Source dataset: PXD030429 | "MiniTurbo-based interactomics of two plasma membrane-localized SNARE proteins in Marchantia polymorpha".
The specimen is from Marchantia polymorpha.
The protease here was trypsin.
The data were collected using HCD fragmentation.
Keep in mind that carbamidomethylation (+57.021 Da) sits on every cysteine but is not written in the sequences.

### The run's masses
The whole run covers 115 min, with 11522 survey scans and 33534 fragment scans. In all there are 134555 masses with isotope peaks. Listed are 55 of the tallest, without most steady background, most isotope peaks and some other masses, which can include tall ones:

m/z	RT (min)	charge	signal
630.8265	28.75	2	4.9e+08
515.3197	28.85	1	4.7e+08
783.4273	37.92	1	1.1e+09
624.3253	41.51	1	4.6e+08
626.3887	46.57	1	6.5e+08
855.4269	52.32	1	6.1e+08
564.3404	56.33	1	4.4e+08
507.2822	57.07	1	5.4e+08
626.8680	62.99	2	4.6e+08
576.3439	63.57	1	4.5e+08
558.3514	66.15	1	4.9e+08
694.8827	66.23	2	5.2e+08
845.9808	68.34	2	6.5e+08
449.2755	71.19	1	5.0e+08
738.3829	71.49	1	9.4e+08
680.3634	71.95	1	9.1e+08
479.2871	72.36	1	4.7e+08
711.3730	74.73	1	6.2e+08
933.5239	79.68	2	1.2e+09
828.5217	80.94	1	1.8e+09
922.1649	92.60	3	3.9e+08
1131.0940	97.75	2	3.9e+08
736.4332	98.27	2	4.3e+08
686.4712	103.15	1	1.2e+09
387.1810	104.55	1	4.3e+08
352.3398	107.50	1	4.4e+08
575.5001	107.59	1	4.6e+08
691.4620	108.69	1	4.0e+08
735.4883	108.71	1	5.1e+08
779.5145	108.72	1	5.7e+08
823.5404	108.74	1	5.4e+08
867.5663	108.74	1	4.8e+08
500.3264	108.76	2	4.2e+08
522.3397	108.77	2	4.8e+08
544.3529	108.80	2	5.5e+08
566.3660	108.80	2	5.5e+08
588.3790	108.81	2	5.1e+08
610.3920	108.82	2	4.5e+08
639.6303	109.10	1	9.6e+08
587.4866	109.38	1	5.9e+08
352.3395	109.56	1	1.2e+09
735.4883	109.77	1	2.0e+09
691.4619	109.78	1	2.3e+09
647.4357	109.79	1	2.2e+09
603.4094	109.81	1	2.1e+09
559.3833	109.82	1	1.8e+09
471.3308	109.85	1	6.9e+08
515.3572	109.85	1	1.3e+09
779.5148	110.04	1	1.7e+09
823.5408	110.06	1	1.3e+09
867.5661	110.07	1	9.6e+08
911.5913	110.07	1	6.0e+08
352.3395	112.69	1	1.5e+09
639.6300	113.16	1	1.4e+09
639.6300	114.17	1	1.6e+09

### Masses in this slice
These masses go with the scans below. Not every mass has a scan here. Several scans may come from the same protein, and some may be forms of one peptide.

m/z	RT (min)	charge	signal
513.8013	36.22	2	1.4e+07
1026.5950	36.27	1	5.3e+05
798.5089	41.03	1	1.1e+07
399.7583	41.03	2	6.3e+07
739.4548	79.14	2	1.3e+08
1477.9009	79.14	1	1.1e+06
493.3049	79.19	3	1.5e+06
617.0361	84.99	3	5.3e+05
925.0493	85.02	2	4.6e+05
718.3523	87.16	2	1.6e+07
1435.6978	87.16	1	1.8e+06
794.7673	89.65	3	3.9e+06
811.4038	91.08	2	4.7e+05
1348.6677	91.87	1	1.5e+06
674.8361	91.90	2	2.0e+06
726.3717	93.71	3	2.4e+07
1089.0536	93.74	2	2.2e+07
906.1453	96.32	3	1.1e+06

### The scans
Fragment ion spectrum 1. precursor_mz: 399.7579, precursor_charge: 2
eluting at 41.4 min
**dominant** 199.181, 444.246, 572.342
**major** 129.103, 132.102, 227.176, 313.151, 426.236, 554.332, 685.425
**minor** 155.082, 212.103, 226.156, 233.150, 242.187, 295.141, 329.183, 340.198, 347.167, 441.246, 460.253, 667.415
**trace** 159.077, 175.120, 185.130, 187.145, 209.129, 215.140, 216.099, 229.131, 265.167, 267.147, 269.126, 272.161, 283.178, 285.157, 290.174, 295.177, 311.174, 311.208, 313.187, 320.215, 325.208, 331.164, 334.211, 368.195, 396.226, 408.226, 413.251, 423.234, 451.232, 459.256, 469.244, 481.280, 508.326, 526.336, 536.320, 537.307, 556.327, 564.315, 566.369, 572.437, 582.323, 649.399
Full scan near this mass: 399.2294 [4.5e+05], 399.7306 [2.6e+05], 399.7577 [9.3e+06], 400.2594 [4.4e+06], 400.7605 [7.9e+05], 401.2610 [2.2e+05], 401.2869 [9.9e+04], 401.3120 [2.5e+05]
Sequence: ILKPGGTL
Match probability: 99%
Source protein: Anamorsin homolog (Mp_5g14280, A0AAF6BI97)
Peaks accounted for: y1 +L (132.102); y2 +T (233.150); y3 +G (290.174); y5 +PG (444.246); y6 +K (572.342); y7 +L (685.425); b2 +IL (227.176); b6 (566.369); b7 +T (667.415); b7^2 (334.211); y2-H2O (215.140); y3-H2O (272.161); y4-H2O (329.183); y5-H2O (426.236); y6-H2O (554.332); b7-H2O (649.399); b7-H2O^2 (325.208); a2 (199.181); internal PG (155.082); internal GT (159.077); internal PGG (212.103); internal GGT (216.099); internal KP (226.156); internal LK (242.187); internal KPG (283.178); internal PGGT (313.151); internal KPGG (340.198)

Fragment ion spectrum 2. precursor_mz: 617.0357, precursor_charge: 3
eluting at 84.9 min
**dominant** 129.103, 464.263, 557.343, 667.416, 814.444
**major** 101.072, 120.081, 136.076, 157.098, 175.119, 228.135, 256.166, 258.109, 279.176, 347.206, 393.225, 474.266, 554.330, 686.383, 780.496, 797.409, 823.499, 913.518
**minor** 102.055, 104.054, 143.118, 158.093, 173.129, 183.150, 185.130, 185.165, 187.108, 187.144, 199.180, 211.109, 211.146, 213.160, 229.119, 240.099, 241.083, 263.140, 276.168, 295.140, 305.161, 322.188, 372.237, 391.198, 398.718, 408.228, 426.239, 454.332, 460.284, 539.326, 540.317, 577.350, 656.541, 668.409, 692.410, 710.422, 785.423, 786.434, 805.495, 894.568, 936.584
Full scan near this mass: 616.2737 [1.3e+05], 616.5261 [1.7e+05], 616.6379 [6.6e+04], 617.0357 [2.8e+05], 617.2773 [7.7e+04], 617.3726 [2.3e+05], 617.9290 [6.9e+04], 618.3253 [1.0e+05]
Sequence: [Carbamyl]-ILKPGGTLIVQEPLATR
Match probability: 85%
Source protein: Anamorsin homolog (Mp_5g14280, A0AAF6BI97)
Peaks accounted for: y1 +R (175.119); y2 +T (276.168); y3 +A (347.206); y4 +L (460.284); y5 +P (557.343); y5^2 (279.176); y6 +E (686.383); y7 +Q (814.444); y8 +V (913.518); b1 +[Carbamyl]-I (157.098); b7 (710.422); b8 +L (823.499); b9 +I (936.584); y1-NH3 (158.093); y5-H2O (539.326); y5-NH3 (540.317); y7-NH3 (797.409); y7-H2O^2 (398.718); b7-H2O (692.410); b8-H2O (805.495); a1 (129.103); internal PL-CO (183.150); internal LA (185.130); internal IV-CO (185.165); internal PL (211.146); internal IV (213.160); internal VQ (228.135); internal QE-H2O (240.099); internal QE (258.109); internal PGGTL (426.239); immonium Q (101.072); immonium E (102.055)

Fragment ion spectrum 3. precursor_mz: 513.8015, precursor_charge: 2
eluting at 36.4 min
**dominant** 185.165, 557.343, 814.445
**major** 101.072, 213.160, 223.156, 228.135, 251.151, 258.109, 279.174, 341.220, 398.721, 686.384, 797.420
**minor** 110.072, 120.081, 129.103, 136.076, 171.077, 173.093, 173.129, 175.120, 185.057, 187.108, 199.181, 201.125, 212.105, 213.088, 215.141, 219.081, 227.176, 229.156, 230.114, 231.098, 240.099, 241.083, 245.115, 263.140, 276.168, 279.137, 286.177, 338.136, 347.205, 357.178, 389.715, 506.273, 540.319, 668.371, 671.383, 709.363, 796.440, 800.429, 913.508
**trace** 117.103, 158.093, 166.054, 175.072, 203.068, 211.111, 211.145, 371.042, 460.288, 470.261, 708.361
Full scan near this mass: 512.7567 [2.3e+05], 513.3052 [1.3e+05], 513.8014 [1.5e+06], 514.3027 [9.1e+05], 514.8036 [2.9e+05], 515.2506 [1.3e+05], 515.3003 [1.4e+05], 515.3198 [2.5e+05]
Relative to scan 2, this peptide measures about 822.50 Da lighter. Recurring here: that scan's y2, y3, y4, y5, y5^2, y6, y7 and y8.
Sequence: IVQEPLATR
Match probability: 99%
Source protein: Anamorsin homolog (Mp_5g14280, A0AAF6BI97)
Peaks accounted for: y1 +R (175.120); y2 +T (276.168); y3 +A (347.205); y4 +L (460.288); y5 +P (557.343); y5^2 (279.174); y6 +E (686.384); y7 +Q (814.445); y8 +V (913.508); b2 +IV (213.160); b3 +Q (341.220); b4 +E (470.261); y1-NH3 (158.093); y5-NH3 (540.319); y6-H2O (668.371); y7-H2O (796.440); y7-NH3 (797.420); y7-H2O^2 (398.721); a2 (185.165); internal AT (173.093); internal PL (211.145); internal VQ (228.135); internal QE-CO (230.114); internal QE-H2O (240.099); internal QE (258.109); internal LAT (286.177); internal VQE (357.178); immonium Q (101.072)

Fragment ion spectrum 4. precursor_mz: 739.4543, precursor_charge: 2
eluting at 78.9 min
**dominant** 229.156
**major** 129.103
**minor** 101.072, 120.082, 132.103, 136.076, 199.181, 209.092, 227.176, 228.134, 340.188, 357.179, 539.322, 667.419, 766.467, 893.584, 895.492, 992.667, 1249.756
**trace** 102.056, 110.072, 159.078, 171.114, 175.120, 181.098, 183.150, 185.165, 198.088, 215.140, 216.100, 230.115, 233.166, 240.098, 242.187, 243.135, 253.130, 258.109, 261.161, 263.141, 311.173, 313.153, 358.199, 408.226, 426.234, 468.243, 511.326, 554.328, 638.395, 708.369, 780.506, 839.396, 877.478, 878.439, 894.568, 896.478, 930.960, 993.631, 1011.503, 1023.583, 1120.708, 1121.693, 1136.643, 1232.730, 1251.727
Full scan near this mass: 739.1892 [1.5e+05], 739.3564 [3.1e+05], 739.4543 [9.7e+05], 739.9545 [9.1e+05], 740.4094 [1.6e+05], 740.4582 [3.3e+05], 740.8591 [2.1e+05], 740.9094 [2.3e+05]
Compared with scan 1, this peptide measures about 679.39 Da heavier. The peaks in common include scan 1's b2, b7 and y1. Moved by the same mass: scan 1's y6 to 1251.727 (y12 here).
Sequence: ILKPGGTLIVQEPL
Match probability: 99%
Source protein: Anamorsin homolog (Mp_5g14280, A0AAF6BI97)
Peaks accounted for: y1 +L (132.103); y2 +P (229.156); y3 +E (358.199); y12 (1251.727); b2 +IL (227.176); b7 (667.419); b8 +L (780.506); b9 +I (893.584); b11 +VQ (1120.708); b12 +E (1249.756); y3-H2O (340.188); y4-H2O (468.243); b12-NH3 (1232.730); a2 (199.181); internal GT (159.078); internal GGT-H2O (198.088); internal TL (215.140); internal GGT (216.100); internal VQ (228.134); internal QE-CO (230.115); internal QE-H2O (240.098); internal LK (242.187); internal QE (258.109); internal PGGT (313.153); internal VQE (357.179); internal PGGTL (426.234); internal PGGTLI (539.322); immonium Q (101.072); immonium E (102.056)

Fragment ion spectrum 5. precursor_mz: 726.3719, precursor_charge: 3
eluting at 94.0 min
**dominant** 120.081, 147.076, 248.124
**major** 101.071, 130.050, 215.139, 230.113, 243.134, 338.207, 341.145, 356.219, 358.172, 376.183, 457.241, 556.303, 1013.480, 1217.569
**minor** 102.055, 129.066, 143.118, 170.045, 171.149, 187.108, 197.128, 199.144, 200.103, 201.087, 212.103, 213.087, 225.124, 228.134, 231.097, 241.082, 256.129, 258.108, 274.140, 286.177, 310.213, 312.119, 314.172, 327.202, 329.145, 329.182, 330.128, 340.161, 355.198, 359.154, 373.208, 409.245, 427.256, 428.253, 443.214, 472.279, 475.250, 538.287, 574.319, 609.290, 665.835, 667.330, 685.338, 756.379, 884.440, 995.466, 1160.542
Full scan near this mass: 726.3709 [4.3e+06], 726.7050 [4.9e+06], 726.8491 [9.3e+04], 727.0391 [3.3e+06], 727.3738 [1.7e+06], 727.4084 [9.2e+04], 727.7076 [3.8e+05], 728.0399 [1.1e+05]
Sequence: ELLAEEAQEFGLSSVVVQTQ
Match probability: 99%
Source protein: Anamorsin homolog (Mp_5g14280, A0AAF6BI97)
Peaks accounted for: y1 +Q (147.076); y2 +T (248.124); y3 +Q (376.183); y4 +V (475.250); y5 +V (574.319); b2 +EL (243.134); b3 +L (356.219); b4 +A (427.256); b5 +E (556.303); b6 +E (685.338); b7 +A (756.379); b8 +Q (884.440); b9 +E (1013.480); b10 +F (1160.542); b11 +G (1217.569); y1-H2O (129.066); y1-NH3 (130.050); y2-H2O (230.113); y2-NH3 (231.097); y3-H2O (358.172); y3-NH3 (359.154); y4-H2O (457.241); b2-H2O (225.124); b3-H2O (338.207); b4-H2O (409.245); b5-H2O (538.287); b6-H2O (667.330); b9-H2O (995.466); a1 (102.055); a2 (215.139); internal VV-CO (171.149); internal SV (187.108); internal VV (199.144); internal AQ (200.103); internal AE (201.087); internal VQ (228.134); internal SSV-H2O (256.129); internal QE (258.108); internal SSV (274.140); internal SVV (286.177); internal AEE-H2O (312.119); internal LAE (314.172); internal VVQ (327.202); internal EAQ (329.145); internal VQT (329.182); internal AEE (330.128); internal SSVV (373.208); internal VVQT (428.253); internal LAEE (443.214); immonium Q (101.071); immonium F (120.081)

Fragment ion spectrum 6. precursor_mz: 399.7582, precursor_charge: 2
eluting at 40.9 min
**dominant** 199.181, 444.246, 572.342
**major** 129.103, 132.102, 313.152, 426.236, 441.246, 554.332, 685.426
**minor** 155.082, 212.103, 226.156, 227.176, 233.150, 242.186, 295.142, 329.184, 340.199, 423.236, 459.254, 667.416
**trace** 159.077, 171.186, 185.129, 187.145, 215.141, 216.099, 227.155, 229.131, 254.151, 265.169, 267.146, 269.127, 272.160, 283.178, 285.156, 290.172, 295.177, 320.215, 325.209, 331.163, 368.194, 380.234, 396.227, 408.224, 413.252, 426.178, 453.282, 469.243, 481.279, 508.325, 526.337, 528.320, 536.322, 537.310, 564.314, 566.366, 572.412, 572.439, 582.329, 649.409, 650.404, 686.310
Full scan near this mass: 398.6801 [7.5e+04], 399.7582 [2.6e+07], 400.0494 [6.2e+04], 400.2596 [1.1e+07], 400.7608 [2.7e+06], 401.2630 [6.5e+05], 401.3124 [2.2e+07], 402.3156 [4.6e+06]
The same precursor as scan 1. Recurring here: that scan's b6, b7, y1, y2, y3, y5, y6 and y7.
Sequence: ILKPGGTL
Match probability: 99%
Source protein: Anamorsin homolog (Mp_5g14280, A0AAF6BI97)
Peaks accounted for: y1 +L (132.102); y2 +T (233.150); y3 +G (290.172); y5 +PG (444.246); y6 +K (572.342); y7 +L (685.426); b2 +IL (227.176); b6 (566.366); b7 +T (667.416); y2-H2O (215.141); y3-H2O (272.160); y4-H2O (329.184); y5-H2O (426.236); y6-H2O (554.332); b7-H2O (649.409); b7-H2O^2 (325.209); a2 (199.181); internal PG (155.082); internal GT (159.077); internal PGG (212.103); internal GGT (216.099); internal KP (226.156); internal LK (242.186); internal KPG (283.178); internal PGGT (313.152); internal KPGG (340.199)

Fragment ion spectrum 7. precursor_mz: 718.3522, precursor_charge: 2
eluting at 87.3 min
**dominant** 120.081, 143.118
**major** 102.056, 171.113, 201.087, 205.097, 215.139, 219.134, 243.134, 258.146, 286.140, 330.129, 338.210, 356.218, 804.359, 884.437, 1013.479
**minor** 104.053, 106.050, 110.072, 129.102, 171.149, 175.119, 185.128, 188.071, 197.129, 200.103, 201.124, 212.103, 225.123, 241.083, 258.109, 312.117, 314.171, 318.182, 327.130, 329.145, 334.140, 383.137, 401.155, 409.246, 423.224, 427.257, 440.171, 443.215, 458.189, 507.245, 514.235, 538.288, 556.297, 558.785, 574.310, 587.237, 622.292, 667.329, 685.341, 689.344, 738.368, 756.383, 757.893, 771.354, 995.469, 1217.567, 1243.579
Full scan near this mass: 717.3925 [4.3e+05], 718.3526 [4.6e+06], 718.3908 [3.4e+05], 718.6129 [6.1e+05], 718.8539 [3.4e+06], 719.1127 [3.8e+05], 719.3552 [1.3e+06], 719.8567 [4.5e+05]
Against scan 5, the neutral mass is about 741.40 Da lighter. Recurring here: scan 5's b3, b4, b5, b6, b7, b8, b9 and b11.
Sequence: ELLAEEAQEFGLS
Match probability: 99%
Source protein: Anamorsin homolog (Mp_5g14280, A0AAF6BI97)
Peaks accounted for: y1 +S (106.050); y2 +L (219.134); y4 +FG (423.224); b2 +EL (243.134); b3 +L (356.218); b4 +A (427.257); b5 +E (556.297); b6 +E (685.341); b7 +A (756.383); b8 +Q (884.437); b9 +E (1013.479); b11 +FG (1217.567); y2-H2O (201.124); y3-H2O (258.146); b2-H2O (225.123); b3-H2O (338.210); b4-H2O (409.246); b5-H2O (538.288); b6-H2O (667.329); b7-H2O (738.368); b9-H2O (995.469); a1 (102.056); a2 (215.139); internal GL-CO (143.118); internal GL (171.113); internal LA (185.128); internal AQ (200.103); internal AE (201.087); internal FG (205.097); internal QE (258.109); internal AEE-H2O (312.117); internal LAE (314.171); internal FGL (318.182); internal EAQ (329.145); internal AEE (330.129); internal EFG (334.140); internal LAEE (443.215); internal EEAQ (458.189); immonium F (120.081)

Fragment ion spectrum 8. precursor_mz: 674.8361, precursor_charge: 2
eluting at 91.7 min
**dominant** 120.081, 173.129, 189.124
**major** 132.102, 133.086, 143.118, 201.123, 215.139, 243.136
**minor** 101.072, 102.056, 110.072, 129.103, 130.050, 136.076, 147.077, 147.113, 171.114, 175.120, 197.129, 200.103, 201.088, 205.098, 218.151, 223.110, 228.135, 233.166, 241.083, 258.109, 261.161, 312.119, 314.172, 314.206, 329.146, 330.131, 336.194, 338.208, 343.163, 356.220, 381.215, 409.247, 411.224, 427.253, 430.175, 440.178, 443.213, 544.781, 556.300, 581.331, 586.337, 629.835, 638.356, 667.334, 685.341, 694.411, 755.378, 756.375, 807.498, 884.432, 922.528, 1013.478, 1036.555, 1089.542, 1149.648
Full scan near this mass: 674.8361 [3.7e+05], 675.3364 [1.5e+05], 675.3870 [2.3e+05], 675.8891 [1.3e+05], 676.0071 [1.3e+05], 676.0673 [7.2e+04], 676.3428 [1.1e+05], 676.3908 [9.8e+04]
Against scan 7, the neutral mass is about 87.03 Da lighter. Recurring here: scan 7's b2, b3, b4, b5, b6, b7, b8 and b9. Moved by the same mass: that scan's y2 to 132.102 (y1 here), y4 to 336.194 (y3 here).
Sequence: ELLAEEAQEFGL
Match probability: 99%
Source protein: Anamorsin homolog (Mp_5g14280, A0AAF6BI97)
Peaks accounted for: y1 +L (132.102); y2 +G (189.124); y3 +F (336.194); b2 +EL (243.136); b3 +L (356.220); b4 +A (427.253); b5 +E (556.300); b6 +E (685.341); b7 +A (756.375); b8 +Q (884.432); b9 +E (1013.478); y2-H2O (171.114); b3-H2O (338.208); b4-H2O (409.247); b6-H2O (667.334); a1 (102.056); a2 (215.139); internal AEE-H2O (312.119); internal LAE (314.172); internal EAQ (329.146); internal AEE (330.131); internal LAEE (443.213); immonium Q (101.072); immonium F (120.081)

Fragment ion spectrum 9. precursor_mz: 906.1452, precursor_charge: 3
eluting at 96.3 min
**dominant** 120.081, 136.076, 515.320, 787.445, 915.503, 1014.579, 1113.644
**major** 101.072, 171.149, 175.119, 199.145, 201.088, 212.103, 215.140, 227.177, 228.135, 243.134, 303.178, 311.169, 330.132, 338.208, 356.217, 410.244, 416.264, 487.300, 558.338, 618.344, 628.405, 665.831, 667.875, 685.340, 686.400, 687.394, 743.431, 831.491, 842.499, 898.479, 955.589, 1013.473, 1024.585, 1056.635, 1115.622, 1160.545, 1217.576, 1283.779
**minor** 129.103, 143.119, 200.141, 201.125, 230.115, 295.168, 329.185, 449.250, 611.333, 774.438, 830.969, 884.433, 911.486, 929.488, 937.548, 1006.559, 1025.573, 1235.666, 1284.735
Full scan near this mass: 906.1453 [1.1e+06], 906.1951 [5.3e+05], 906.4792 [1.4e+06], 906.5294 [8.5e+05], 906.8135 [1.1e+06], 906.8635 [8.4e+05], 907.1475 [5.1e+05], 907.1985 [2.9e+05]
Against scan 5, the neutral mass is about 539.32 Da heavier. Shared peaks include scan 5's b2, b3, b6, b8, b9, b10 and b11. Shifted by that mass: that scan's y1 to 686.400 (y6 here), y2 to 787.445 (y7 here), y3 to 915.503 (y8 here), y4 to 1014.579 (y9 here), y5 to 1113.644 (y10 here).
Sequence: ELLAEEAQEFGLSSVVVQTQAALQR
Match probability: 99%
Source protein: Anamorsin homolog (Mp_5g14280, A0AAF6BI97)
Peaks accounted for: y1 +R (175.119); y2 +Q (303.178); y3 +L (416.264); y4 +A (487.300); y5 +A (558.338); y6 +Q (686.400); y7 +T (787.445); y8 +Q (915.503); y9 +V (1014.579); y10 +V (1113.644); b2 +EL (243.134); b3 +L (356.217); b6 +AEE (685.340); b8 +AQ (884.433); b9 +E (1013.473); b10 +F (1160.545); b11 +G (1217.576); y8-NH3 (898.479); y8-H2O^2 (449.250); b3-H2O (338.208); a2 (215.140); internal VV-CO (171.149); internal VV (199.145); internal VQ-CO (200.141); internal AE (201.088); internal LS (201.125); internal QT-H2O (212.103); internal LL (227.177); internal VQ (228.135); internal QT (230.115); internal VQT (329.185); internal AEE (330.132); immonium Q (101.072); immonium F (120.081)
Probably co-isolated: IPIHLTVYSPNVVNLTLVDLPGLTK (3+, m/z 906.19): y5 (515.320); y6 (628.405); y7 (743.431); y8 (842.499); b8 (937.548); y9 (955.589); b9 (1024.585); y10 (1056.635)

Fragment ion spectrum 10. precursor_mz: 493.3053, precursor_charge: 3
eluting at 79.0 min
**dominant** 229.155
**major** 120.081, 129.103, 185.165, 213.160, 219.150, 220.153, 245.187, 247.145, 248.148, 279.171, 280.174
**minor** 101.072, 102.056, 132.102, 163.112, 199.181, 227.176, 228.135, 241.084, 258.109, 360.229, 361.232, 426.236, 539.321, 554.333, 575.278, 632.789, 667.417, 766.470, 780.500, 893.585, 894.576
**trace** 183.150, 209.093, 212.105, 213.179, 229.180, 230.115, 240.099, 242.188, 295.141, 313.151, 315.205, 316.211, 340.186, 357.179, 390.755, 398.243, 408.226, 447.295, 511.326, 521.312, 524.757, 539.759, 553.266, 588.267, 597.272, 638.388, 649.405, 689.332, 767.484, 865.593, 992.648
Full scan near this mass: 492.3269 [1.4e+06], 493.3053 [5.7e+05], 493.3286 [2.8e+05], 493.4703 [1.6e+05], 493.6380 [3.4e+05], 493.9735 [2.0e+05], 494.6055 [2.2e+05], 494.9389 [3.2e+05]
Same neutral mass as scan 4, at another charge and at about the same time. Shared peaks include that scan's b2, b7, b8, b9, y1 and y2.
Sequence: ILKPGGTLIVQEPL
Match probability: 99%
Source protein: Anamorsin homolog (Mp_5g14280, A0AAF6BI97)
Peaks accounted for: y1 +L (132.102); y2 +P (229.155); b2 +IL (227.176); b7 (667.417); b8 +L (780.500); b8^2 (390.755); b9 +I (893.585); b9^2 (447.295); b10 +V (992.648); y3-H2O (340.186); b7-H2O (649.405); a2 (199.181); a9 (865.593); internal PGG (212.105); internal PGGT (313.151); internal VQE (357.179); internal PGGTL (426.236); internal PGGTLI (539.321); immonium Q (101.072); immonium E (102.056)

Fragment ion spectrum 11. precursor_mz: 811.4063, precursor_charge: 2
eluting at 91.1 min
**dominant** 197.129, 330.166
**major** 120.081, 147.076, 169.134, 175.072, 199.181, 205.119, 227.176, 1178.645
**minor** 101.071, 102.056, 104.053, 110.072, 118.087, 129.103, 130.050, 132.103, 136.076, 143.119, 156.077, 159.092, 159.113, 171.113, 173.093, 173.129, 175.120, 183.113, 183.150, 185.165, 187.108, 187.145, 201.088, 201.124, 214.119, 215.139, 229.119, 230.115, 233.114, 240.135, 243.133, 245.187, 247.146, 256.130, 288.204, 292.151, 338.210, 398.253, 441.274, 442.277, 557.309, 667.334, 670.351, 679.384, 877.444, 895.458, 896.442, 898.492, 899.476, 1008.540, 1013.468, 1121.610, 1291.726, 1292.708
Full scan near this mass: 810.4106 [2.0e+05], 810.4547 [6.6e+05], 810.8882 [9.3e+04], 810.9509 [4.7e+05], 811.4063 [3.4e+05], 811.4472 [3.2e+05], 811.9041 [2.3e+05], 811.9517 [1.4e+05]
Sequence: ELLAEEAQEFGLSSV
Match probability: 80%
Source protein: Anamorsin homolog (Mp_5g14280, A0AAF6BI97), if the peptide is right
Peaks accounted for: y1 +V (118.087); y2 +S (205.119); y3 +S (292.151); b2 +EL (243.133); y2-H2O (187.108); b3-H2O (338.210); b6-H2O (667.334); a1 (102.056); a2 (215.139); immonium Q (101.071); immonium F (120.081)

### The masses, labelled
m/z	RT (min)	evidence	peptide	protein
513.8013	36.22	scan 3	IVQEPLATR	Anamorsin homolog (A0AAF6BI97)
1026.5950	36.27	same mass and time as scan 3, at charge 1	IVQEPLATR	Anamorsin homolog (A0AAF6BI97)
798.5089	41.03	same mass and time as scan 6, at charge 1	ILKPGGTL	Anamorsin homolog (A0AAF6BI97)
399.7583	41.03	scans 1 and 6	ILKPGGTL	Anamorsin homolog (A0AAF6BI97)
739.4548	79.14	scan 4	ILKPGGTLIVQEPL	Anamorsin homolog (A0AAF6BI97)
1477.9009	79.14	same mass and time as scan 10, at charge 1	ILKPGGTLIVQEPL	Anamorsin homolog (A0AAF6BI97)
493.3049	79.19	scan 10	ILKPGGTLIVQEPL	Anamorsin homolog (A0AAF6BI97)
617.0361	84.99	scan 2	[Carbamyl]-ILKPGGTLIVQEPLATR	Anamorsin homolog (A0AAF6BI97)
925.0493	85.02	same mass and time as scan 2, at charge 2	[Carbamyl]-ILKPGGTLIVQEPLATR	Anamorsin homolog (A0AAF6BI97)
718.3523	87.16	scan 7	ELLAEEAQEFGLS	Anamorsin homolog (A0AAF6BI97)
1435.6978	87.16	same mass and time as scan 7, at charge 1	ELLAEEAQEFGLS	Anamorsin homolog (A0AAF6BI97)
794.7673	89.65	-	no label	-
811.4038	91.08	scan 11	ELLAEEAQEFGLSSV (uncertain)	Anamorsin homolog (A0AAF6BI97), if the peptide is right
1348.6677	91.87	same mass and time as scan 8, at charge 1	ELLAEEAQEFGL	Anamorsin homolog (A0AAF6BI97)
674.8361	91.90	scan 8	ELLAEEAQEFGL	Anamorsin homolog (A0AAF6BI97)
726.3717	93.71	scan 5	ELLAEEAQEFGLSSVVVQTQ	Anamorsin homolog (A0AAF6BI97)
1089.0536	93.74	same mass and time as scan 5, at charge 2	ELLAEEAQEFGLSSVVVQTQ	Anamorsin homolog (A0AAF6BI97)
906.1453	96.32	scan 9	ELLAEEAQEFGLSSVVVQTQAALQR	Anamorsin homolog (A0AAF6BI97)

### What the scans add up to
- Scans 1, 2, 3, 4, 5, 6, 7, 8, 9 and 10: 8 peptides of Anamorsin homolog (Mp_5g14280, A0AAF6BI97). These scans cover residues 83-124 of its 336 residues. Scan 11 may belong here too.